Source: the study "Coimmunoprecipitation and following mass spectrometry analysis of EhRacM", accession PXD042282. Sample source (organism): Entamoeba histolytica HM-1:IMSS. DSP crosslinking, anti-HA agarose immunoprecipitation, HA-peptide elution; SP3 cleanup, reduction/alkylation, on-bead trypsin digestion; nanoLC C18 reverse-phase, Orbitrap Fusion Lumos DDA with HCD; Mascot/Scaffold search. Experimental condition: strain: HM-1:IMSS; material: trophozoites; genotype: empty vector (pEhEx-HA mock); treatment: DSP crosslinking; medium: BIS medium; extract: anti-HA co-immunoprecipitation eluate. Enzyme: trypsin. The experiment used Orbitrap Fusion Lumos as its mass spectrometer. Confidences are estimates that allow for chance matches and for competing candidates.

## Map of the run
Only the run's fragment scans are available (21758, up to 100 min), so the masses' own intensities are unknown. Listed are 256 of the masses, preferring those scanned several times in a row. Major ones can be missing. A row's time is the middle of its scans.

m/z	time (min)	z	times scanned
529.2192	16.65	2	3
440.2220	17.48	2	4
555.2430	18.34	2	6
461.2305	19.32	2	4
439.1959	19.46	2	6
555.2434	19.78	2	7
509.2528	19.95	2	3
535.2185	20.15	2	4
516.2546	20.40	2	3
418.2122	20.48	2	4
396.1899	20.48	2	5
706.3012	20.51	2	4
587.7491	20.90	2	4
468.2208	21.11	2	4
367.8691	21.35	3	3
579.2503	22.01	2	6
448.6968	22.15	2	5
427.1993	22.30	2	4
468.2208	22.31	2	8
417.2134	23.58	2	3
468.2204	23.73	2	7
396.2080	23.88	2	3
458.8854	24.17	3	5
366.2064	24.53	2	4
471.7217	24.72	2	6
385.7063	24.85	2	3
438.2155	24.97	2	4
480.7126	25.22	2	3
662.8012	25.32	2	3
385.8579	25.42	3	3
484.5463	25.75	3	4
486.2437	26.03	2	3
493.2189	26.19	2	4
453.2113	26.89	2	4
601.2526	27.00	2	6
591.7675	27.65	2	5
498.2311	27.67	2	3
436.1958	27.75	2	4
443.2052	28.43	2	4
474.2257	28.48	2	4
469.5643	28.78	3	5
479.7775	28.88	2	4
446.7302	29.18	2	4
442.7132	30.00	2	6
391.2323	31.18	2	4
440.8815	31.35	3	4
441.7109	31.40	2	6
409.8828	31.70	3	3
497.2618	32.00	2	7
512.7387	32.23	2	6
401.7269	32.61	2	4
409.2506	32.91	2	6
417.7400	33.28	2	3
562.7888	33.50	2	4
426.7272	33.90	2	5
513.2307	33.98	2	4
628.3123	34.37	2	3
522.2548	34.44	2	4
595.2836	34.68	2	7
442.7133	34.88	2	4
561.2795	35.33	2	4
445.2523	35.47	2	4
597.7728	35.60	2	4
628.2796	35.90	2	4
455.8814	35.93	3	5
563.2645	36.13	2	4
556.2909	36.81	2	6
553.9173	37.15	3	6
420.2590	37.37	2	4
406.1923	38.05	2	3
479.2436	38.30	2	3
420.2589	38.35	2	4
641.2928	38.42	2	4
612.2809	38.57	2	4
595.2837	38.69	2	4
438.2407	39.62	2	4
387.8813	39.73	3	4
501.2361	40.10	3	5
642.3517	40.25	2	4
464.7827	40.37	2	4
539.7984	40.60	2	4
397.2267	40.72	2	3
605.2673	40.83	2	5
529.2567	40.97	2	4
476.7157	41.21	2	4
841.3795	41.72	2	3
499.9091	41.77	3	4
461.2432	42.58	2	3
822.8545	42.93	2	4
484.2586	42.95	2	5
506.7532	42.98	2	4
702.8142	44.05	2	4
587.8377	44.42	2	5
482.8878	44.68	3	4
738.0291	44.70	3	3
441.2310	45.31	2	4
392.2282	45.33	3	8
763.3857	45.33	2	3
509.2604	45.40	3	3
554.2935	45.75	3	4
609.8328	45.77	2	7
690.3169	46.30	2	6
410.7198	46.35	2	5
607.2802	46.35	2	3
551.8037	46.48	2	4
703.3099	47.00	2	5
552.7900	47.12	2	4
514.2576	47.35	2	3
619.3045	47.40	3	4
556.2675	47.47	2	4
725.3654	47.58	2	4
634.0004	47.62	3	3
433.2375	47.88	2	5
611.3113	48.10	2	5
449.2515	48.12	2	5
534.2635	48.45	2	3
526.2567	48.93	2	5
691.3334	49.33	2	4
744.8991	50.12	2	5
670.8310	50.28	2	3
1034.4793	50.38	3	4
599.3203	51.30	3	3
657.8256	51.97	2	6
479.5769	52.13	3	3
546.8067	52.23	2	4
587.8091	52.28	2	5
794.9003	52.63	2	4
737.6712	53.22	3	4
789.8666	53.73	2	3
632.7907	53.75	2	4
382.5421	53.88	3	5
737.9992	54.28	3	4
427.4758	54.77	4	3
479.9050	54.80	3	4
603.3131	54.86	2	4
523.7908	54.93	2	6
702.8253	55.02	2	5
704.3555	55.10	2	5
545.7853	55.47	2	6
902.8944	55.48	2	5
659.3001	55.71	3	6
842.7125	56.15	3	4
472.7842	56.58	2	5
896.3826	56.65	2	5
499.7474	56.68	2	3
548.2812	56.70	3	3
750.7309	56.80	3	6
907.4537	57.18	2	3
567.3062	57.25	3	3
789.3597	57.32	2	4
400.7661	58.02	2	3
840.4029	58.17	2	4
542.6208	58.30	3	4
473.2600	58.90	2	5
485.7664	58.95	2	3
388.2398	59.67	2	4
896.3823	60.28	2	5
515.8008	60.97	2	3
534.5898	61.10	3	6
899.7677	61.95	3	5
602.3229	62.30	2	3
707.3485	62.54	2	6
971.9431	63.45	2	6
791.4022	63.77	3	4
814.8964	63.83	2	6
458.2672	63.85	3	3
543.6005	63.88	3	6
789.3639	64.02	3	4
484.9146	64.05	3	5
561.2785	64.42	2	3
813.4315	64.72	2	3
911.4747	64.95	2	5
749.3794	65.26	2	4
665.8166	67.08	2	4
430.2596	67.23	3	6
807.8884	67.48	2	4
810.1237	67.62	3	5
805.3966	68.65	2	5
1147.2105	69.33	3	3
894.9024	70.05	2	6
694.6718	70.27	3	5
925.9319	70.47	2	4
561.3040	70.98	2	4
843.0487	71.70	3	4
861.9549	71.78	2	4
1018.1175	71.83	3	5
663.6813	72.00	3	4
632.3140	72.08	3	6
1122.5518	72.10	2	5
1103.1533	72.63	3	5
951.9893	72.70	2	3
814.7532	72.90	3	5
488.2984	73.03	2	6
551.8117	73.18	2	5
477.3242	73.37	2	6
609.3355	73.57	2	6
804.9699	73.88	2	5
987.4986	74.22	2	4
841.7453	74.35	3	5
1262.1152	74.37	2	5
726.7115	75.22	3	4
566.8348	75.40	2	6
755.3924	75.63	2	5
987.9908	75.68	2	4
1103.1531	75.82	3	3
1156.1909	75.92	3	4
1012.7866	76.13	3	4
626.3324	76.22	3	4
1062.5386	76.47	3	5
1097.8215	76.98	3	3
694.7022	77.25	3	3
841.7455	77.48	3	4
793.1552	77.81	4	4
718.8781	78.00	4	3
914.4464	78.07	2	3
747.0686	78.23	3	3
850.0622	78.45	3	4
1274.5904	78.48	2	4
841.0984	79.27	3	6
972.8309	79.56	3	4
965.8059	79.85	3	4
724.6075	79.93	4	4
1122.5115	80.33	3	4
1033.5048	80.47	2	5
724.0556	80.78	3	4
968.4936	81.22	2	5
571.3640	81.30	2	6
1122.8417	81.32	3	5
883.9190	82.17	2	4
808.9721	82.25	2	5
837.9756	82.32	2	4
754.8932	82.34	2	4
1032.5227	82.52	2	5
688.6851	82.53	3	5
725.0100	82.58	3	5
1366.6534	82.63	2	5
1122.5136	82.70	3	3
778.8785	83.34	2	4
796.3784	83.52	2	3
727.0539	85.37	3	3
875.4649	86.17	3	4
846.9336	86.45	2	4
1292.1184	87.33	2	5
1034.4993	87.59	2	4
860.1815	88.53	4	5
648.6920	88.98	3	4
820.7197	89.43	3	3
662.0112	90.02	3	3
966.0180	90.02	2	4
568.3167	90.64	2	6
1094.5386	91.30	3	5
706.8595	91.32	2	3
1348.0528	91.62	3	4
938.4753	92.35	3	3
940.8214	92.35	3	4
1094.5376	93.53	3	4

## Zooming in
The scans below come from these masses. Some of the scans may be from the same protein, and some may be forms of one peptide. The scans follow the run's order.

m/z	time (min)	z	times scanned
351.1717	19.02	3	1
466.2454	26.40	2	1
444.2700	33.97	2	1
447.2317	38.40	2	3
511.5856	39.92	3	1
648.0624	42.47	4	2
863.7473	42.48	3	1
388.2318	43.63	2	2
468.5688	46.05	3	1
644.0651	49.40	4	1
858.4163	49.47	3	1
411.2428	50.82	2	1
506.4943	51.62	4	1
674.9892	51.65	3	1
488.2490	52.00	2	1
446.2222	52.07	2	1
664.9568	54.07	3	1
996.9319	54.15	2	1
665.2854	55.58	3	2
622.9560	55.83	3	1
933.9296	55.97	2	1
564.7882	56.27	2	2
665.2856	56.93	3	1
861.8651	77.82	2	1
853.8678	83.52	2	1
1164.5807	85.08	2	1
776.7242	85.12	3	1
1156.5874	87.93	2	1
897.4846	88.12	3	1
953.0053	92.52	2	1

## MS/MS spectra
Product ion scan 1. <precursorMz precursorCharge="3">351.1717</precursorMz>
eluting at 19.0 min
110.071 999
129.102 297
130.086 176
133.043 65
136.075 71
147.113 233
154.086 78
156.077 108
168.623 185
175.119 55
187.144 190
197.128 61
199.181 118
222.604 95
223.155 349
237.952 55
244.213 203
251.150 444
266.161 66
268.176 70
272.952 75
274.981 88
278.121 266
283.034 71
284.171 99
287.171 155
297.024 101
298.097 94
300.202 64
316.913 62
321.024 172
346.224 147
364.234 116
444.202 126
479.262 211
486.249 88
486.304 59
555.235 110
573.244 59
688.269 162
Leading candidate: HLIDEC(cam)HK
Confidence: very high
Source protein: a variant or close relative of 1,4-alpha-glucan branching enzyme (EHI_106090, C4M384)
Ion assignments:
H immonium 110.071
y1-H2O 129.102
y1-NH3 130.086
C(cam) immonium 133.043
y1 147.113
y3^2 222.604
a2 223.155
b2 251.150
y2-H2O 266.161
y4-H2O^2 278.121
y2 284.171
int. C(cam)H 298.097
b3-H2O 346.224
b3 364.234
y3 444.202
b4 479.262
y4-H2O 555.235
y4 573.244
y5 688.269

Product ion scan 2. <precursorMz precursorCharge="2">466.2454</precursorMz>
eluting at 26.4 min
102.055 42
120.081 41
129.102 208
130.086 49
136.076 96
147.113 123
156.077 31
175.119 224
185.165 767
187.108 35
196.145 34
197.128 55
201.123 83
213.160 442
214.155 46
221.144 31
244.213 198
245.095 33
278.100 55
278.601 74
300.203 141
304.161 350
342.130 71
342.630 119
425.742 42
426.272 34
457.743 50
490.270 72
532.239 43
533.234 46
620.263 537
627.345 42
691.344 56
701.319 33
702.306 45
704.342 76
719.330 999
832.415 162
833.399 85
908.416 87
Leading candidate: VLVSNDER
Confidence: very high
Source protein: RING-type domain-containing protein (EHI_159840, B1N2V3)
Ion assignments:
E immonium 102.055
y1 175.119
a2 185.165
int. VS 187.108
b2 213.160
y2 304.161
y4 533.234
y5 620.263
y6-H2O 701.319
y6-NH3 702.306
y6 719.330
y7 832.415

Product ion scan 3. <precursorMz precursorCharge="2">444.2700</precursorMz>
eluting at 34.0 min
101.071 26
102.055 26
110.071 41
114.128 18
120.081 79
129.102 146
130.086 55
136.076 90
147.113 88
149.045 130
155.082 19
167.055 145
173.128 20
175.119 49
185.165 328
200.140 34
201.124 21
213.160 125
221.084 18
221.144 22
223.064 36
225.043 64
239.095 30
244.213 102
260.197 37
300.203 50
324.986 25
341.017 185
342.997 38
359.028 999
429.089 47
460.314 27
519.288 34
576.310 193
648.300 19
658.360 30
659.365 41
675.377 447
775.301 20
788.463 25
Leading candidate: VIVGSTVGR
Confidence: very high
Source protein: RING-type domain-containing protein (EHI_159840, B1N2V3)
Ion assignments:
y1 175.119
a2 185.165
b2 213.160
y5 519.288
y6 576.310
y7 675.377
y8 788.463

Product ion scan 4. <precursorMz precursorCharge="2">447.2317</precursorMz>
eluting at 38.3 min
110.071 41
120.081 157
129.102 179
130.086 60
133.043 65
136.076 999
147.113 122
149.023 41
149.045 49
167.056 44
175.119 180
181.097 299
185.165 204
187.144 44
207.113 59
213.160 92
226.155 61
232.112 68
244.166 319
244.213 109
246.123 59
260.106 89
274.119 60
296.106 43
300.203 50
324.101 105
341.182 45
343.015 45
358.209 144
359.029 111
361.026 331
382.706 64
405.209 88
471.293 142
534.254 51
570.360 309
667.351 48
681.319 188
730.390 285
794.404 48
Leading candidate: YC(cam)VLNPK
Confidence: very high
Source protein: 1,4-alpha-glucan branching enzyme (EHI_106090, C4M384)
Ion assignments:
y1-H2O 129.102
y1-NH3 130.086
C(cam) immonium 133.043
Y immonium 136.076
y1 147.113
int. VL-CO 185.165
int. VL 213.160
y2-H2O 226.155
int. C(cam)V-CO 232.112
y2 244.166
int. C(cam)V 260.106
a2 296.106
b2 324.101
y3-NH3 341.182
y3 358.209
y4 471.293
y5 570.360
y6 730.390

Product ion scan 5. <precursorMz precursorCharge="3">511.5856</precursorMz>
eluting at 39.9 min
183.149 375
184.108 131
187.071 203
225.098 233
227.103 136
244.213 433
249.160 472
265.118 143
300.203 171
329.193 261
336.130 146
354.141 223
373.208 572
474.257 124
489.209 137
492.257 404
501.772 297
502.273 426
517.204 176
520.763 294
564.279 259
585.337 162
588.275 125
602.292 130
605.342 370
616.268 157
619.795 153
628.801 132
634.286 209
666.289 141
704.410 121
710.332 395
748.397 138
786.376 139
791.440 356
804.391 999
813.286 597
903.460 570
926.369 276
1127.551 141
Leading candidate: IYESHVGIC(cam)TPEK
Confidence: very high
Source protein: 1,4-alpha-glucan branching enzyme (EHI_106090, C4M384)
Ion assignments:
int. SH 225.098
int. PE 227.103
a2 249.160
int. ESH-H2O 336.130
int. ESH 354.141
y3 373.208
y4 474.257
int. YESH 517.204
y9^2 520.763
y10^2 564.279
y11-H2O^2 619.795
y11^2 628.801
y5 634.286
y12^2 710.332
b7 786.376
y7 804.391
y8 903.460
y10 1127.551
Further peaks fit a co-eluting peptide: QTSVLYGPR, 2+, precursor 510.78. Ions: y3 329.193, y4 492.257, y5 605.342, y6 704.410, y7 791.440

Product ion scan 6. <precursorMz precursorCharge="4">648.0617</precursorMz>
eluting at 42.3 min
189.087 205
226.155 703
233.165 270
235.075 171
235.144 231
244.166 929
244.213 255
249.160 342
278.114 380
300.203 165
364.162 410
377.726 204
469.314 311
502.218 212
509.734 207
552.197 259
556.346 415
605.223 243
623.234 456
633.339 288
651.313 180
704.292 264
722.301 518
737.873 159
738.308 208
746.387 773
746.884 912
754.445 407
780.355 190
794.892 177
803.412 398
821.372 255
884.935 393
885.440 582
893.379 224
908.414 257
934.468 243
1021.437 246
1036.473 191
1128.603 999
Leading candidate: TSSM(ox)EAVVYNPEHPYNPTSPKPK
Confidence: very high
Source protein: 1,4-alpha-glucan branching enzyme (EHI_106090, C4M384)
Ion assignments:
b2 189.087
y2-H2O 226.155
int. SM(ox) 235.075
y2 244.166
int. YN 278.114
int. PEH 364.162
y7^2 377.726
y4 469.314
b5 552.197
y5 556.346
b6-H2O 605.223
b6 623.234
y11^2 633.339
b7-H2O 704.292
b7 722.301
y13-NH3^2 737.873
y13^2 746.387
y13^2 13C 746.884
y7 754.445
y14-NH3^2 794.892
y14^2 803.412
b8 821.372
y15^2 884.935
y15^2 13C 885.440
y16^2 934.468
y10 1128.603

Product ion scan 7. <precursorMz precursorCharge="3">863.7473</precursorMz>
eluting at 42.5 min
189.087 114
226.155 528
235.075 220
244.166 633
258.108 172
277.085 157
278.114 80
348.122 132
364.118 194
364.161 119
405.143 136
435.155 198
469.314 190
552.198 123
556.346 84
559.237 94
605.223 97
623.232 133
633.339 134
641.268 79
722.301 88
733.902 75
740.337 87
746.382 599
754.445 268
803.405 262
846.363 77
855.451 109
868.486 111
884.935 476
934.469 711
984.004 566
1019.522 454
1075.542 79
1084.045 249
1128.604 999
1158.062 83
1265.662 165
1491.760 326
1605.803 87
Same neutral mass as scan 6, at another charge and at about the same time. Recurring here: scan 6's y5, y7, y10, y11^2, y13^2, y14^2, y15^2 and y16^2.
Leading candidate: TSSM(ox)EAVVYNPEHPYNPTSPKPK
Confidence: very high
Source protein: 1,4-alpha-glucan branching enzyme (EHI_106090, C4M384)
Ion assignments:
b2 189.087
y2-H2O 226.155
int. SM(ox) 235.075
y2 244.166
b3-H2O 258.108
int. M(ox)E 277.085
int. YN 278.114
int. M(ox)EA 348.122
int. SM(ox)E 364.118
int. PEH 364.161
b4-H2O 405.143
int. SM(ox)EA 435.155
y4 469.314
b5 552.198
y5 556.346
b6-CH4SO 559.237
b6-H2O 605.223
b6 623.232
y11^2 633.339
b7 722.301
y13^2 746.382
y7 754.445
y14^2 803.405
y8 868.486
y15^2 884.935
y16^2 934.469
y17^2 984.004
y18^2 1019.522
y19^2 1084.045
y10 1128.604
y11 1265.662
y13 1491.760
y14 1605.803

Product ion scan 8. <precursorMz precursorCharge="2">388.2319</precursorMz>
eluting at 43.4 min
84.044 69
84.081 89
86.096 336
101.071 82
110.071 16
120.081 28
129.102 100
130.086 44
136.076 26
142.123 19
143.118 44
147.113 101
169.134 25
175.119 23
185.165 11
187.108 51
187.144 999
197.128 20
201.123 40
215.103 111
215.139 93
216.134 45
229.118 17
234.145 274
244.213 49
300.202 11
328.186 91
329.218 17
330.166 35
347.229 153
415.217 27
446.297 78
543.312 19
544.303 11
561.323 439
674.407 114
Leading candidate: TLDVLSK
Confidence: very high
Source protein: 1,4-alpha-glucan branching enzyme (EHI_106090, C4M384)
Ion assignments:
K-NH3 immonium 84.081
L/I immonium 86.096
y1-H2O 129.102
y1-NH3 130.086
y1 147.113
int. DV-CO 187.108
a2 187.144
b2-H2O 197.128
int. LS 201.123
int. DV 215.103
b2 215.139
y2-H2O 216.134
int. LD 229.118
y2 234.145
int. LDV 328.186
y3-H2O 329.218
b3 330.166
y3 347.229
int. DVLS 415.217
y4 446.297
y5-H2O 543.312
y5-NH3 544.303
y5 561.323
y6 674.407

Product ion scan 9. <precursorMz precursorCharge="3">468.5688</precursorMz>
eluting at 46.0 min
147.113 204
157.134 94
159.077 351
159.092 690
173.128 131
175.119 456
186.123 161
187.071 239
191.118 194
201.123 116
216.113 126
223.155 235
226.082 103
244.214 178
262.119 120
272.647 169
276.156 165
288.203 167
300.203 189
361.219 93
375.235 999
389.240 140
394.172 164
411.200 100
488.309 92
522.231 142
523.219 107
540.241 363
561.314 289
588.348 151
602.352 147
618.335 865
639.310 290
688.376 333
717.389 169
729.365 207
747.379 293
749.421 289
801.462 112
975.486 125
Leading candidate: ENGKEVEGWSIR
Confidence: very high
Source protein: 1,4-alpha-glucan branching enzyme (EHI_106090, C4M384)
Ion assignments:
int. EG-CO 159.077
W immonium 159.092
int. SI-CO 173.128
y1 175.119
int. GK 186.123
int. EG 187.071
int. SI 201.123
b2-H2O 226.082
y4-NH3^2 272.647
y2 288.203
y3 375.235
b4-H2O 411.200
b5-H2O 540.241
y4 561.314
y5 618.335
b6-H2O 639.310
y6-H2O 729.365
y6 747.379
y8 975.486

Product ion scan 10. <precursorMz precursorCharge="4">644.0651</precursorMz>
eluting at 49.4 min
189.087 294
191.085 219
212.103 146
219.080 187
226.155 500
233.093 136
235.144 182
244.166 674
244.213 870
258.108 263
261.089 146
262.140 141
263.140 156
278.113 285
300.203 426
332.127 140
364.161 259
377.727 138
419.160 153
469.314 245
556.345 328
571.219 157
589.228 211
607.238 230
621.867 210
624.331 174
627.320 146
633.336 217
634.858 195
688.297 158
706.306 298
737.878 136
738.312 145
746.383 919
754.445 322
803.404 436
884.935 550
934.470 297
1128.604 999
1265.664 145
Compared with scan 6, the neutral mass is about 15.99 Da lighter. The peaks in common include scan 6's y7, y7^2, y10, y11^2, y13^2, y14^2, y15^2 and y16^2. Moved by the same mass: that scan's b6 to 607.238, b7 to 706.306.
Leading candidate: TSSMEAVVYNPEHPYNPTSPKPK
Confidence: very high
Source protein: 1,4-alpha-glucan branching enzyme (EHI_106090, C4M384)
Ion assignments:
b2 189.087
int. SM-CO 191.085
int. NP 212.103
int. SM 219.080
y2-H2O 226.155
int. ME-CO 233.093
int. VY-CO 235.144
y2 244.166
b3-H2O 258.108
int. ME 261.089
int. VY 263.140
int. YN 278.113
int. MEA 332.127
int. PEH 364.161
y7^2 377.727
int. SMEA 419.160
y4 469.314
y5 556.345
b6-H2O 589.228
b6 607.238
y11-H2O^2 624.331
y11^2 633.336
b7-H2O 688.297
b7 706.306
y13^2 746.383
y7 754.445
y14^2 803.404
y15^2 884.935
y16^2 934.470
y10 1128.604
y11 1265.664

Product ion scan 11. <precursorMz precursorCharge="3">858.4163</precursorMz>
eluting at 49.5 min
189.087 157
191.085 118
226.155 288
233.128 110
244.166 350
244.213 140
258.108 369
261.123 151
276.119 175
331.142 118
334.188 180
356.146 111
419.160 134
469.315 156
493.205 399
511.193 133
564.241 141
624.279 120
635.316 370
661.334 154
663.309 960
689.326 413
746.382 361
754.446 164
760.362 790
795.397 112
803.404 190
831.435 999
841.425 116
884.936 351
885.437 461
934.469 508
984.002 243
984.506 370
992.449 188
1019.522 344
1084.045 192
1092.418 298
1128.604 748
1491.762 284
Same neutral mass as scan 10, at another charge and at about the same time. Recurring here: scan 10's y2, y4, y7, y10, y13^2, y14^2, y15^2 and y16^2.
Leading candidate: TSSMEAVVYNPEHPYNPTSPKPK
Confidence: very high
Source protein: 1,4-alpha-glucan branching enzyme (EHI_106090, C4M384)
Ion assignments:
b2 189.087
y2-H2O 226.155
y2 244.166
b3-H2O 258.108
b3 276.119
int. SMEA 419.160
y4 469.315
int. PEHPY 624.279
y13^2 746.382
y7 754.446
y14^2 803.404
y15^2 884.936
y15^2 13C 885.437
y16^2 934.469
y17^2 984.002
y17^2 13C 984.506
y18^2 1019.522
y19^2 1084.045
y10 1128.604
y13 1491.762

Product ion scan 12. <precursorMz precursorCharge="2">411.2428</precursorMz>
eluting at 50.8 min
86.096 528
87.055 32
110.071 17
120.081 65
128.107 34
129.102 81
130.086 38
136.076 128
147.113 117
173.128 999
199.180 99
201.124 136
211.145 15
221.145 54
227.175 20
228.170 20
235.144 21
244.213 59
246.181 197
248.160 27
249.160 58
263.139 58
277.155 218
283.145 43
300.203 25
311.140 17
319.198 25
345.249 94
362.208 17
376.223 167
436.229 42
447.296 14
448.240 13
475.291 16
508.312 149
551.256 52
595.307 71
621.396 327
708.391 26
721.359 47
Leading candidate: LLFEATK
Confidence: very high
Source protein: RING-type domain-containing protein (EHI_159840, B1N2V3)
Ion assignments:
L/I immonium 86.096
F immonium 120.081
y1-H2O 129.102
y1-NH3 130.086
y1 147.113
a2 199.180
b2 227.175
y2 248.160
y3 319.198
y4 448.240
y5 595.307
y6 708.391

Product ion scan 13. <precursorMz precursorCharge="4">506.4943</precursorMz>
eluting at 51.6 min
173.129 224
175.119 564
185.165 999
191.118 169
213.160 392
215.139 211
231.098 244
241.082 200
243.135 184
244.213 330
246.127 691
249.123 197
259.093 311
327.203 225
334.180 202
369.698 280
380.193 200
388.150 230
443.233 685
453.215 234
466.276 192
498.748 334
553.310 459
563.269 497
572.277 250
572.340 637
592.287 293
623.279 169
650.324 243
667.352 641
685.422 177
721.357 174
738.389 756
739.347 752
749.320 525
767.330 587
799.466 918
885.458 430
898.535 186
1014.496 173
Leading candidate: IEHNEGSLEEFANSYKR
Confidence: very high
Source protein: 1,4-alpha-glucan branching enzyme (EHI_106090, C4M384)
Ion assignments:
y1 175.119
a2 215.139
int. EE-CO 231.098
int. EE-H2O 241.082
b2 243.135
int. EE 259.093
y5^2 334.180
y6^2 369.698
b3 380.193
y7^2 443.233
y3 466.276
y8-H2O^2 498.748
y4 553.310
y9-H2O^2 563.269
y9^2 572.277
b5 623.279
y5-NH3 650.324
y5 667.352
y6-NH3 721.357
y6 738.389
b7-H2O 749.320
b7 767.330
y7 885.458
y8 1014.496

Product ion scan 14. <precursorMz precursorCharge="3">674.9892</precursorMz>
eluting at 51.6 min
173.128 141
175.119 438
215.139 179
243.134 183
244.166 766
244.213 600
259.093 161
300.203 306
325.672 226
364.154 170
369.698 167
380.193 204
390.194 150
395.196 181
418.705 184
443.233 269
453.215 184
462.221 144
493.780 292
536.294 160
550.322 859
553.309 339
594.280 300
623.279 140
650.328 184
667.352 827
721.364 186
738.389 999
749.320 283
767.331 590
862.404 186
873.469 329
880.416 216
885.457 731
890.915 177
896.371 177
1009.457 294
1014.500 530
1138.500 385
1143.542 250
Same neutral mass as scan 13, in a different charge state and at about the same time. The peaks in common include scan 13's y1, y4, y5, y6, y6^2, y7, y7^2 and y8.
Leading candidate: IEHNEGSLEEFANSYKR
Confidence: very high
Source protein: 1,4-alpha-glucan branching enzyme (EHI_106090, C4M384)
Ion assignments:
y1 175.119
a2 215.139
b2 243.134
int. EE 259.093
y6^2 369.698
b3 380.193
y7^2 443.233
y4 553.309
y15^3 594.280
b5 623.279
y5-NH3 650.328
y5 667.352
y6-NH3 721.364
y6 738.389
b7-H2O 749.320
b7 767.331
b8-H2O 862.404
b8 880.416
y7 885.457
y15^2 890.915
b9 1009.457
y8 1014.500
b10 1138.500
y9 1143.542

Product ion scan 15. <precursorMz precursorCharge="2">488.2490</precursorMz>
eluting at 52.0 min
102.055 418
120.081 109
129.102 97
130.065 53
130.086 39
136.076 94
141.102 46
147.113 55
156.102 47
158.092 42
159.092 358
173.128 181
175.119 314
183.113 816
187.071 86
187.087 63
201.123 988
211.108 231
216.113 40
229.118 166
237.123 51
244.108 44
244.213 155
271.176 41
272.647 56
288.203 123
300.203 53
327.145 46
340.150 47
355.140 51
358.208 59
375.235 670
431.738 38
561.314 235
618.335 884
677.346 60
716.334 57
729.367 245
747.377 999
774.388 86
Relative to scan 9, the neutral mass is about 428.20 Da lighter. The peaks in common include that scan's y1, y2, y3, y4, y5 and y6.
Leading candidate: EVEGWSIR
Confidence: very high
Source protein: 1,4-alpha-glucan branching enzyme (EHI_106090, C4M384)
Ion assignments:
a1 102.055
y1-NH3 158.092
W immonium 159.092
y1 175.119
int. EG 187.071
a2 201.123
b2-H2O 211.108
int. GW-CO 216.113
b2 229.118
int. GW 244.108
y2-NH3 271.176
y4-NH3^2 272.647
y2 288.203
b3-H2O 340.150
y3-NH3 358.208
y3 375.235
y4 561.314
y5 618.335
y6-H2O 729.367
y6 747.377

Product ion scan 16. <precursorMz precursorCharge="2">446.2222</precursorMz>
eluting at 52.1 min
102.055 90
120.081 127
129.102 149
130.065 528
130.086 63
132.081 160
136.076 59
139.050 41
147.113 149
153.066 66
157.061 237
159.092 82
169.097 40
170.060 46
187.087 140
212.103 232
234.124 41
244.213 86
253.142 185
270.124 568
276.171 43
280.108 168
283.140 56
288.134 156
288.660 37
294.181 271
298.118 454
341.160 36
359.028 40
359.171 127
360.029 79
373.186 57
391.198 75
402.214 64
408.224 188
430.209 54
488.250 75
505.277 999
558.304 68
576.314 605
Leading candidate: EWAPNFK
Confidence: very high
Source protein: 1,4-alpha-glucan branching enzyme (EHI_106090, C4M384)
Ion assignments:
a1 102.055
F immonium 120.081
y1-H2O 129.102
y1-NH3 130.086
y1 147.113
W immonium 159.092
int. AP 169.097
int. PN 212.103
y4^2 253.142
y2-H2O 276.171
int. APN 283.140
a2 288.134
y5^2 288.660
y2 294.181
b2-H2O 298.118
a3 359.171
y6-NH3^2 373.186
y3-NH3 391.198
y3 408.224
int. APNF 430.209
y4-NH3 488.250
y4 505.277
y5 576.314

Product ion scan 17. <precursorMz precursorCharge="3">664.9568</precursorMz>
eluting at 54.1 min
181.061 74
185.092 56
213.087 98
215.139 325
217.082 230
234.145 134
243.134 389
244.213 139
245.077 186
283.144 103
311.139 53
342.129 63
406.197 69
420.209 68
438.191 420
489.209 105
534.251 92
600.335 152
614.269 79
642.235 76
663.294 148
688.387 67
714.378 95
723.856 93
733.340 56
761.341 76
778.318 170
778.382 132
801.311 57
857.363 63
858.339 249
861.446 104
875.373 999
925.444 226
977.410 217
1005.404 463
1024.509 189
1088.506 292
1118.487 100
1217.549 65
Leading candidate: DEFGTHNGFIPDENGESK
Confidence: very high
Source protein: 1,4-alpha-glucan branching enzyme (EHI_106090, C4M384)
Ion assignments:
int. PD-CO 185.092
int. PD 213.087
a2 217.082
y2 234.145
b2 245.077
int. PDE 342.129
y4 420.209
y8^2 438.191
y5 534.251
int. PDENGE 642.235
y6 663.294
y7 778.318
b7 801.311
y8-H2O 857.363
b8 858.339
y8 875.373
a9 977.410
b9 1005.404
b10 1118.487
Further peaks fit a co-eluting peptide: LEYFNPM(ox)SSVK, 2+, precursor 665.82. Ions: b2 243.134, b3 406.197, y8 925.444, y9 1088.506, y10 1217.549

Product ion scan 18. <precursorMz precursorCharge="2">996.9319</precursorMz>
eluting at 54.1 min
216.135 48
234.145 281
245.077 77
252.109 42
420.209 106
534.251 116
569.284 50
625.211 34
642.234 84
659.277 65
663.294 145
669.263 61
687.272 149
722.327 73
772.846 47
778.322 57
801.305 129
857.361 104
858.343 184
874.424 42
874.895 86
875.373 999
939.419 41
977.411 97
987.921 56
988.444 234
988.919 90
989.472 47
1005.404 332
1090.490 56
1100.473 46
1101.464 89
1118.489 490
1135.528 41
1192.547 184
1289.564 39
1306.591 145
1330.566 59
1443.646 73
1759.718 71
The same neutral mass as scan 17, at another charge and at about the same time. The peaks in common include that scan's b9, b10, y2, y4, y5, y6, y7 and y8.
Leading candidate: DEFGTHNGFIPDENGESK
Confidence: very high
Source protein: 1,4-alpha-glucan branching enzyme (EHI_106090, C4M384)
Ion assignments:
y2-H2O 216.135
y2 234.145
b2 245.077
int. HN 252.109
y4 420.209
y5 534.251
int. PDENGE 642.234
a6 659.277
y6 663.294
b6-H2O 669.263
b6 687.272
y13^2 722.327
y14^2 772.846
y7 778.322
y8-H2O 857.361
b8 858.343
y16^2 874.895
y8 875.373
y17^2 939.419
a9 977.411
prec-H2O^2 987.921
b9 1005.404
a10 1090.490
b10-H2O 1100.473
b10-NH3 1101.464
b10 1118.489
y10 1135.528
y11 1192.547
y12-NH3 1289.564
y12 1306.591
b12 1330.566
y13 1443.646
b16 1759.718

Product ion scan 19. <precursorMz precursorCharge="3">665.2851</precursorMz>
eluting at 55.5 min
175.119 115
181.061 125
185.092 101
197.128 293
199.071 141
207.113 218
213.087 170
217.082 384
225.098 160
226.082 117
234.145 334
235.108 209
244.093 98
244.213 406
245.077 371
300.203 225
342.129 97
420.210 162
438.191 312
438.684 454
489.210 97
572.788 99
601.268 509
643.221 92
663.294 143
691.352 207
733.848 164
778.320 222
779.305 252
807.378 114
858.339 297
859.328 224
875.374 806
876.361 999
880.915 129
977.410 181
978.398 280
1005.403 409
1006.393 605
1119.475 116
Compared with scan 18, this peptide measures about 0.98 Da heavier. Recurring here: that scan's b2, y2, y4, y6, y7 and y8. Shifted by that mass: scan 18's b8 to 859.328, b9 to 1006.393, b10 to 1119.475.
Leading candidate: DEFGTHN(deam)GFIPDENGESK
Confidence: moderate
Source protein: 1,4-alpha-glucan branching enzyme (EHI_106090, C4M384), if the peptide is right
Ion assignments:
int. PD-CO 185.092
int. PD 213.087
a2 217.082
int. EN-H2O 226.082
y2 234.145
int. EN 244.093
b2 245.077
int. PDE 342.129
y4 420.210
y8^2 438.191
y6 663.294
y7 778.320
b14-NH3^2 779.305
b8 859.328
y8 875.374
a9 978.398
b9 1006.393
b10 1119.475

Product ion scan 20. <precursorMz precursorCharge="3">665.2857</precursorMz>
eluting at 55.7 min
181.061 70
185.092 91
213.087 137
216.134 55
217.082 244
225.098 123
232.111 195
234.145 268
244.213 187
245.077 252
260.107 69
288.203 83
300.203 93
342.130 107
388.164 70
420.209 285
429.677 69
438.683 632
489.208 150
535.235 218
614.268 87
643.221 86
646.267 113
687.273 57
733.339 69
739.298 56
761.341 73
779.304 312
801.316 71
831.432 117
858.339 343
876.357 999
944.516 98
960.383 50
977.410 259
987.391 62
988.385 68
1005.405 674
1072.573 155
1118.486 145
Compared with scan 18, the neutral mass is about 0.99 Da heavier. Recurring here: scan 18's b2, b6, b8, b9, b10, y2 and y4. Moved by the same mass: that scan's y5 to 535.235, y7 to 779.304, y8 to 876.357.
Leading candidate: DEFGTHNGFIPDEN(deam)GESK
Confidence: very high
Source protein: 1,4-alpha-glucan branching enzyme (EHI_106090, C4M384)
Ion assignments:
int. PD-CO 185.092
int. PD 213.087
y2-H2O 216.134
a2 217.082
y2 234.145
b2 245.077
int. PDE 342.130
y4 420.209
b8^2 429.677
y8^2 438.683
y5 535.235
int. PDEN(deam)GE 643.221
y6-H2O 646.267
b6 687.273
y7 779.304
b7 801.316
b8 858.339
y8 876.357
a9 977.410
b9-H2O 987.391
b9-NH3 988.385
b9 1005.405
b10 1118.486

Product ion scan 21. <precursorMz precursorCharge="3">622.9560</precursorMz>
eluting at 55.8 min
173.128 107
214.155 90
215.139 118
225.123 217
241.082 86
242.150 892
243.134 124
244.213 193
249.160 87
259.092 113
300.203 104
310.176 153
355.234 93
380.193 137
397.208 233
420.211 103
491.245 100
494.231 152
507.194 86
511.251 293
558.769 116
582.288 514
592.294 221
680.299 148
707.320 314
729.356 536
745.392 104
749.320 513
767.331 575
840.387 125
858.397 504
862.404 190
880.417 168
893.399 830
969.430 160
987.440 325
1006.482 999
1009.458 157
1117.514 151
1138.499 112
Relative to scan 14, this peptide measures about 156.10 Da lighter. Recurring here: that scan's b2, b3, b7, b8, b9 and b10. Moved by the same mass: that scan's y4 to 397.208 (y3 here), y5 to 511.251 (y4 here), y6 to 582.288 (y5 here), y7 to 729.356 (y6 here), y8 to 858.397 (y7 here).
Leading candidate: IEHNEGSLEEFANSYK
Confidence: very high
Source protein: 1,4-alpha-glucan branching enzyme (EHI_106090, C4M384)
Ion assignments:
a2 215.139
b2-H2O 225.123
int. EE-H2O 241.082
b2 243.134
int. EE 259.092
y2 310.176
b3 380.193
y3 397.208
b4 494.231
y4 511.251
y5 582.288
b6 680.299
y6 729.356
b7-H2O 749.320
b7 767.331
y7-H2O 840.387
y7 858.397
b8-H2O 862.404
b8 880.417
y8-H2O 969.430
y8 987.440
b9 1009.458
b10 1138.499

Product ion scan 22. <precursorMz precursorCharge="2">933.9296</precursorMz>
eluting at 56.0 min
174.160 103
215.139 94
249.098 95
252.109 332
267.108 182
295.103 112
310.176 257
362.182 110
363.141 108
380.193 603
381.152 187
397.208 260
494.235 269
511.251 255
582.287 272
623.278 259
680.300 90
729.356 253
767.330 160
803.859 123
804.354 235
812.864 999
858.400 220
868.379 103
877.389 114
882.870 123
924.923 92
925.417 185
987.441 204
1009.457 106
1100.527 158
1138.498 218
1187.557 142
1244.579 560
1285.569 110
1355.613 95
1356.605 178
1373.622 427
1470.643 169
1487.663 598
Same neutral mass as scan 21, at another charge and at about the same time. Recurring here: scan 21's b10, y2, y3, y4, y5, y6, y7 and y8.
Leading candidate: IEHNEGSLEEFANSYK
Confidence: very high
Source protein: 1,4-alpha-glucan branching enzyme (EHI_106090, C4M384)
Ion assignments:
a2 215.139
int. EH-H2O 249.098
int. HN 252.109
int. EH 267.108
y2 310.176
b3-H2O 362.182
int. EHN-H2O 363.141
b3 380.193
int. EHN 381.152
y3 397.208
b4 494.235
y4 511.251
y5 582.287
b5 623.278
b6 680.300
y6 729.356
b7 767.330
y14-H2O^2 803.859
y14-NH3^2 804.354
y14^2 812.864
y7 858.400
y15-H2O^2 868.379
y15^2 877.389
prec-H2O^2 924.923
prec-NH3^2 925.417
y8 987.441
b9 1009.457
y9 1100.527
b10 1138.498
y10 1187.557
y11 1244.579
b11 1285.569
y12-H2O 1355.613
b12 1356.605
y12 1373.622
b13 1470.643
y13 1487.663

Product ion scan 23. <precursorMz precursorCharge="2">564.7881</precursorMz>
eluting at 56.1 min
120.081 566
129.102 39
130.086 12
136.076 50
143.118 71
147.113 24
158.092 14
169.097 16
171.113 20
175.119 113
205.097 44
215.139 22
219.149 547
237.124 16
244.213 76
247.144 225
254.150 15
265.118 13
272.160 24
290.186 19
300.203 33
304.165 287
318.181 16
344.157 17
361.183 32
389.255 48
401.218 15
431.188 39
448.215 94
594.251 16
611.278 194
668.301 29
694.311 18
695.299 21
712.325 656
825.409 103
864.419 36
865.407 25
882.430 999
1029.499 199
Leading candidate: VFGITYSGER
Confidence: very high
Source protein: 1,4-alpha-glucan branching enzyme (EHI_106090, C4M384)
Ion assignments:
F immonium 120.081
Y immonium 136.076
int. GI-CO 143.118
y1-NH3 158.092
int. GI 171.113
y1 175.119
int. FG 205.097
int. IT 215.139
a2 219.149
int. TY-CO 237.124
b2 247.144
int. GIT-H2O 254.150
int. TY 265.118
int. GIT 272.160
b3 304.165
int. FGI 318.181
y3-NH3 344.157
y3 361.183
y4-NH3 431.188
y4 448.215
y5-NH3 594.251
y5 611.278
y6-H2O 694.311
y6-NH3 695.299
y6 712.325
b8 825.409
y8-H2O 864.419
y8-NH3 865.407
y8 882.430
y9 1029.499

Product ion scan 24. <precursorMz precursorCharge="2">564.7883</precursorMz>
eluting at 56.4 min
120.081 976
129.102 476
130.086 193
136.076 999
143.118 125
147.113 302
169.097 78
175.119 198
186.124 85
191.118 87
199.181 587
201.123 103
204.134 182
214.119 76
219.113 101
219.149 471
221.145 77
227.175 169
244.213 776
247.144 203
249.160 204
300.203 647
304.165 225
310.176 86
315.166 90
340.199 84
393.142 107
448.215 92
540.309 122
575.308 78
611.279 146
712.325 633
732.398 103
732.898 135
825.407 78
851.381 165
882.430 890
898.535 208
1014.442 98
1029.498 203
The same precursor as scan 23 and at about the same time. Recurring here: that scan's b3, b8, y1, y4, y5, y6, y8 and y9.
Leading candidate: VFGITYSGER
Confidence: very high
Source protein: 1,4-alpha-glucan branching enzyme (EHI_106090, C4M384)
Ion assignments:
F immonium 120.081
Y immonium 136.076
y1 175.119
a2 219.149
b2 247.144
b3 304.165
y4 448.215
y5 611.279
y6 712.325
b8 825.407
y8 882.430
y9 1029.498

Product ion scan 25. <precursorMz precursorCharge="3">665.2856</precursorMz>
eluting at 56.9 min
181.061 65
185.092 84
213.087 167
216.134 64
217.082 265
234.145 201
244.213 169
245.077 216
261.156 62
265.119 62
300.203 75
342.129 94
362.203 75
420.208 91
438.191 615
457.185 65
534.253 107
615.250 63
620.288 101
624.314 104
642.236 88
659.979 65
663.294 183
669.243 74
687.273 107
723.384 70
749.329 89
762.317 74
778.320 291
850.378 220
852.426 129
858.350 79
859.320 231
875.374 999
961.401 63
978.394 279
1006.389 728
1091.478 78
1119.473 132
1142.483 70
Same precursor as scan 20. A modification may sit on another residue here, which would move the fragments between the two sites. Recurring here: that scan's b2, b6, y2 and y4.
Leading candidate: DEFGTHN(deam)GFIPDENGESK
Confidence: high
Source protein: 1,4-alpha-glucan branching enzyme (EHI_106090, C4M384)
Ion assignments:
int. PD-CO 185.092
int. PD 213.087
y2-H2O 216.134
a2 217.082
y2 234.145
b2 245.077
int. PDE 342.129
y4 420.208
y8^2 438.191
int. HN(deam)GF 457.185
y5 534.253
int. PDENGE 642.236
y6 663.294
b6 687.273
y7 778.320
y8-NH3 858.350
b8 859.320
y8 875.374
a9 978.394
b9 1006.389
a10 1091.478
b10 1119.473

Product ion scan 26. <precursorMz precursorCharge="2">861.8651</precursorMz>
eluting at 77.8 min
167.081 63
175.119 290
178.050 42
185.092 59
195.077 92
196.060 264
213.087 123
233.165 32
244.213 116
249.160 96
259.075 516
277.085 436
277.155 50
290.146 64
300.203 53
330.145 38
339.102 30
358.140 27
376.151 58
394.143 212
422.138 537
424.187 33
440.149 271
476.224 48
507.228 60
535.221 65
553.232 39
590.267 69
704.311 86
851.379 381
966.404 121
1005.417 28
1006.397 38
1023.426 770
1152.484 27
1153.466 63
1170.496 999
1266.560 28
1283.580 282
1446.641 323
Leading candidate: EM(ox)YLFGDFNNWDR
Confidence: very high
Source protein: 1,4-alpha-glucan branching enzyme (EHI_106090, C4M384)
Ion assignments:
y1 175.119
b2-CH4SO 213.087
int. YL-CO 249.160
b2-H2O 259.075
b2 277.085
int. YL 277.155
y2 290.146
b3-CH4SO 376.151
b3-H2O 422.138
int. M(ox)YL 424.187
b3 440.149
y3 476.224
b4-H2O 535.221
b4 553.232
y4 590.267
y5 704.311
y6 851.379
y7 966.404
y8-H2O 1005.417
y8-NH3 1006.397
y8 1023.426
y9-H2O 1152.484
y9-NH3 1153.466
y9 1170.496
y10-NH3 1266.560
y10 1283.580
y11 1446.641

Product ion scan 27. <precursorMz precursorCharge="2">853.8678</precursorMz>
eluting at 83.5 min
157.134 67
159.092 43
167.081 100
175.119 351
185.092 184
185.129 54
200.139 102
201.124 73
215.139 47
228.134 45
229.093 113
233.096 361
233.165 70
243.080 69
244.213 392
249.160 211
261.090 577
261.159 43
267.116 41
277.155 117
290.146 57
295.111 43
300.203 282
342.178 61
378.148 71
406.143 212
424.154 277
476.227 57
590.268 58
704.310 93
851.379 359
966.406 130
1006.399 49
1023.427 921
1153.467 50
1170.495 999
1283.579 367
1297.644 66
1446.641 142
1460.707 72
Relative to scan 26, the neutral mass is about 15.99 Da lighter. The peaks in common include scan 26's y4, y5, y6, y7, y8, y9, y10 and y11. Moved by the same mass: scan 26's b2 to 261.090, b3 to 424.154.
Leading candidate: EMYLFGDFNNWDR
Confidence: very high
Source protein: 1,4-alpha-glucan branching enzyme (EHI_106090, C4M384)
Ion assignments:
W immonium 159.092
y1 175.119
int. NN 229.093
a2 233.096
int. LF-CO 233.165
b2-H2O 243.080
int. YL-CO 249.160
b2 261.090
int. LF 261.159
int. MY-CO 267.116
int. YL 277.155
y2 290.146
int. MY 295.111
b3-H2O 406.143
b3 424.154
y3 476.227
y4 590.268
y5 704.310
y6 851.379
y7 966.406
y8-NH3 1006.399
y8 1023.427
y9-NH3 1153.467
y9 1170.495
y10 1283.579
y11 1446.641

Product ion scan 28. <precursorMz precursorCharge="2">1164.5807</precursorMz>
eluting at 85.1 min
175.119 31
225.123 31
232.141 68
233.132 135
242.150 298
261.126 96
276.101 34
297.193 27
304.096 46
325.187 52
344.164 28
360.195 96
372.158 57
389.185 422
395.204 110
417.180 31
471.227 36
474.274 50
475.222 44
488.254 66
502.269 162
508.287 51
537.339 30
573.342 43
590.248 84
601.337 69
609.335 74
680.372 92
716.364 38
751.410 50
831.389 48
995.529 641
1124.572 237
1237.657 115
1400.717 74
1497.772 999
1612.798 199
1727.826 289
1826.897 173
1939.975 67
Leading candidate: LQM(ox)IVDDPYLEPFAATIYGR
Confidence: very high
Source protein: 1,4-alpha-glucan branching enzyme (EHI_106090, C4M384)
Ion assignments:
y1 175.119
b2-NH3 225.123
y2 232.141
int. M(ox)I-CO 233.132
b2 242.150
int. M(ox)I 261.126
int. QM(ox) 276.101
b3-CH4SO 325.187
int. M(ox)IV 360.195
b3-NH3 372.158
b3 389.185
y3 395.204
a4 474.274
int. M(ox)IVD 475.222
int. QM(ox)IV 488.254
b4 502.269
y4 508.287
b5-CH4SO 537.339
a5 573.342
b5 601.337
y5 609.335
y6 680.372
b6 716.364
y7 751.410
b7 831.389
y9 995.529
y10 1124.572
y11 1237.657
y12 1400.717
y13 1497.772
y14 1612.798
y15 1727.826
y16 1826.897
y17 1939.975

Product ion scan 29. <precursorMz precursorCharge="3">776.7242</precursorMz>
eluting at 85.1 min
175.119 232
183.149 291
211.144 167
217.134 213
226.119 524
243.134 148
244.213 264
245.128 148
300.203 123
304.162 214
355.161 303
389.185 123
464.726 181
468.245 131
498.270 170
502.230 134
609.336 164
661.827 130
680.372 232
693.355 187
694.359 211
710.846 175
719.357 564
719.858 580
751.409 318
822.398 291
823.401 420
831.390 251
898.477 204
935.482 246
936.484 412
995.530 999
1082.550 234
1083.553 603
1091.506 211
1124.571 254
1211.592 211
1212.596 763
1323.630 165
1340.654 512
The same neutral mass as scan 28, in a different charge state and at about the same time. Recurring here: that scan's b3, b7, y1, y5, y6, y7, y9 and y10.
Leading candidate: LQM(ox)IVDDPYLEPFAATIYGR
Confidence: very high
Source protein: 1,4-alpha-glucan branching enzyme (EHI_106090, C4M384)
Ion assignments:
y1 175.119
b3 389.185
y9^2 498.270
y5 609.336
y6 680.372
y7 751.409
b7 831.390
y8 898.477
y9 995.530
b9 1091.506
y10 1124.571
Further peaks fit a co-eluting peptide: LPQEFIEFLEER, 2+, precursor 775.40. Ions: b2 211.144, y2 304.162, b4 468.245, y5 693.355, y6 822.398, y7 935.482, y8 1082.550, y9 1211.592

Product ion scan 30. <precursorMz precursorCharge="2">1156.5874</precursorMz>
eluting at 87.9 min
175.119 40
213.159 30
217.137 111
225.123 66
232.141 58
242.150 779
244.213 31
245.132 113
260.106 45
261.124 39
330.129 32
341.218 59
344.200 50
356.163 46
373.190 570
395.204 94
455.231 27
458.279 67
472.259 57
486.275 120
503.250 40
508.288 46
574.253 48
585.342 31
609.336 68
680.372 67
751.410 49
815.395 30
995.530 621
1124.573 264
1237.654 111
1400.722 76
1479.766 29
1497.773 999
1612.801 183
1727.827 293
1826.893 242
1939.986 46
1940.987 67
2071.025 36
Relative to scan 28, this peptide measures about 15.99 Da lighter. Shared peaks include that scan's y10, y11, y12, y13, y14, y15, y16 and y17. Moved by the same mass: that scan's b3 to 373.190, b4 to 486.275, b5 to 585.342, b7 to 815.395.
Leading candidate: LQMIVDDPYLEPFAATIYGR
Confidence: very high
Source protein: 1,4-alpha-glucan branching enzyme (EHI_106090, C4M384)
Ion assignments:
y1 175.119
int. IV 213.159
int. MI-CO 217.137
b2-NH3 225.123
y2 232.141
b2 242.150
int. MI 245.132
int. QM 260.106
int. PY 261.124
int. VDD 330.129
int. MIV 344.200
b3-NH3 356.163
b3 373.190
y3 395.204
a4 458.279
int. QMIV 472.259
b4 486.275
int. PYLE 503.250
y4 508.288
b5 585.342
y5 609.336
y6 680.372
y7 751.410
b7 815.395
y9 995.530
y10 1124.573
y11 1237.654
y12 1400.722
y13-H2O 1479.766
y13 1497.773
y14 1612.801
y15 1727.827
y16 1826.893
y17 1939.986
y17 13C 1940.987
y18 2071.025

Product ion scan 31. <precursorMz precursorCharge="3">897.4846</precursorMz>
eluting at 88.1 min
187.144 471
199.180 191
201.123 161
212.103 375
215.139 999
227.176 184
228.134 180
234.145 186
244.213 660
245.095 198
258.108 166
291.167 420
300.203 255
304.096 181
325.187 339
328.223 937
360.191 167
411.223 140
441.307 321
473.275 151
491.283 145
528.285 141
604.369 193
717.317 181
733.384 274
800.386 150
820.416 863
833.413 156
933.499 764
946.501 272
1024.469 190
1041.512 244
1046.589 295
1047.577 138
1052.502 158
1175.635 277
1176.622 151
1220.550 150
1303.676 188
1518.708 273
Leading candidate: TLLLYPNLPTNFQEIISNNTIGSK
Confidence: very high
Source protein: RING-type domain-containing protein (EHI_159840, B1N2V3)
Ion assignments:
a2 187.144
int. LL-CO 199.180
int. IS 201.123
int. PN 212.103
b2 215.139
int. LL 227.176
int. NL 228.134
y2 234.145
int. QE 258.108
y3 291.167
int. PNL 325.187
b3 328.223
b4 441.307
b5 604.369
int. PTNFQE 717.317
y7 733.384
y8 820.416
y9 933.499
y10 1046.589
y11 1175.635
y12 1303.676

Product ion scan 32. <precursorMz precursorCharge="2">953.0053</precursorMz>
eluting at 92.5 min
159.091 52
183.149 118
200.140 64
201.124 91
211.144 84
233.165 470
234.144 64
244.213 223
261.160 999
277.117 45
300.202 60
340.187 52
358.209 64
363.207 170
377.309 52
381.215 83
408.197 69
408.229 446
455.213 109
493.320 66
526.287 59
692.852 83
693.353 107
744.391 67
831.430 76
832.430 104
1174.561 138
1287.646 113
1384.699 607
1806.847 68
Leading candidate: FLFLPIEDVSYSLFSK
Confidence: very high
Source protein: Protein RFT1 homolog (EHI_151240, C4LSG7)
Ion assignments:
int. LP-CO 183.149
int. SL 201.124
int. LP 211.144
a2 233.165
y2 234.144
b2 261.160
int. PIE 340.187
y3-H2O 363.207
y3 381.215
b3 408.229
int. PIED 455.213
y12^2 692.852
y12^2 13C 693.353
y6 744.391
y7 831.430
y10 1174.561
y11 1287.646
y12 1384.699

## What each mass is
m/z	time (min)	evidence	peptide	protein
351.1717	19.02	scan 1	HLIDEC(cam)HK	a variant or close relative of 1,4-alpha-glucan branching enzyme (C4M384)
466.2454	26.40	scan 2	VLVSNDER	RING-type domain-containing protein (B1N2V3)
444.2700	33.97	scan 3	VIVGSTVGR	RING-type domain-containing protein (B1N2V3)
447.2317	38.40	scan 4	YC(cam)VLNPK	1,4-alpha-glucan branching enzyme (C4M384)
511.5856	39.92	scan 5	IYESHVGIC(cam)TPEK	1,4-alpha-glucan branching enzyme (C4M384)
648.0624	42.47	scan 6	TSSM(ox)EAVVYNPEHPYNPTSPKPK	1,4-alpha-glucan branching enzyme (C4M384)
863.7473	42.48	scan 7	TSSM(ox)EAVVYNPEHPYNPTSPKPK	1,4-alpha-glucan branching enzyme (C4M384)
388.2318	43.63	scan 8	TLDVLSK	1,4-alpha-glucan branching enzyme (C4M384)
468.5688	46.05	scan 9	ENGKEVEGWSIR	1,4-alpha-glucan branching enzyme (C4M384)
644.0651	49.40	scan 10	TSSMEAVVYNPEHPYNPTSPKPK	1,4-alpha-glucan branching enzyme (C4M384)
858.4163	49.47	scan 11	TSSMEAVVYNPEHPYNPTSPKPK	1,4-alpha-glucan branching enzyme (C4M384)
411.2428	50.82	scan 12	LLFEATK	RING-type domain-containing protein (B1N2V3)
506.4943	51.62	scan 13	IEHNEGSLEEFANSYKR	1,4-alpha-glucan branching enzyme (C4M384)
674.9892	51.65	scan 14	IEHNEGSLEEFANSYKR	1,4-alpha-glucan branching enzyme (C4M384)
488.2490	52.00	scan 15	EVEGWSIR	1,4-alpha-glucan branching enzyme (C4M384)
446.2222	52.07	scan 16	EWAPNFK	1,4-alpha-glucan branching enzyme (C4M384)
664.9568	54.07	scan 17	DEFGTHNGFIPDENGESK	1,4-alpha-glucan branching enzyme (C4M384)
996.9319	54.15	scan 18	DEFGTHNGFIPDENGESK	1,4-alpha-glucan branching enzyme (C4M384)
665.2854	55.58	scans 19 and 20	DEFGTHNGFIPDEN(deam)GESK	1,4-alpha-glucan branching enzyme (C4M384)
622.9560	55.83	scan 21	IEHNEGSLEEFANSYK	1,4-alpha-glucan branching enzyme (C4M384)
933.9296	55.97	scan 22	IEHNEGSLEEFANSYK	1,4-alpha-glucan branching enzyme (C4M384)
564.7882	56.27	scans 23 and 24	VFGITYSGER	1,4-alpha-glucan branching enzyme (C4M384)
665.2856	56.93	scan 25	DEFGTHN(deam)GFIPDENGESK	1,4-alpha-glucan branching enzyme (C4M384)
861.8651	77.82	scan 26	EM(ox)YLFGDFNNWDR	1,4-alpha-glucan branching enzyme (C4M384)
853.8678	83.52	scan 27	EMYLFGDFNNWDR	1,4-alpha-glucan branching enzyme (C4M384)
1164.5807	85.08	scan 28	LQM(ox)IVDDPYLEPFAATIYGR	1,4-alpha-glucan branching enzyme (C4M384)
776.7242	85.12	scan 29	LQM(ox)IVDDPYLEPFAATIYGR	1,4-alpha-glucan branching enzyme (C4M384)
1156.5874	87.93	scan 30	LQMIVDDPYLEPFAATIYGR	1,4-alpha-glucan branching enzyme (C4M384)
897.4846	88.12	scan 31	TLLLYPNLPTNFQEIISNNTIGSK	RING-type domain-containing protein (B1N2V3)
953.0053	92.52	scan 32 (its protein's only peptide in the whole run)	FLFLPIEDVSYSLFSK	Protein RFT1 homolog (C4LSG7) (rests on one peptide)

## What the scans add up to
- Scans 1, 4, 5, 6, 7, 8, 9, 10, 11, 13, 14, 15, 16, 17, 18, 20, 21, 22, 23, 24, 25, 26, 27, 28, 29 and 30: 14 peptides of 1,4-alpha-glucan branching enzyme (EHI_106090, C4M384) or of its close relatives. Scan 19 may belong here too.
- Scans 2, 3, 12 and 31: 4 peptides of RING-type domain-containing protein (EHI_159840, B1N2V3). These scans cover residues 61-69, 314-321, 565-588 and 725-731 of its 943 residues.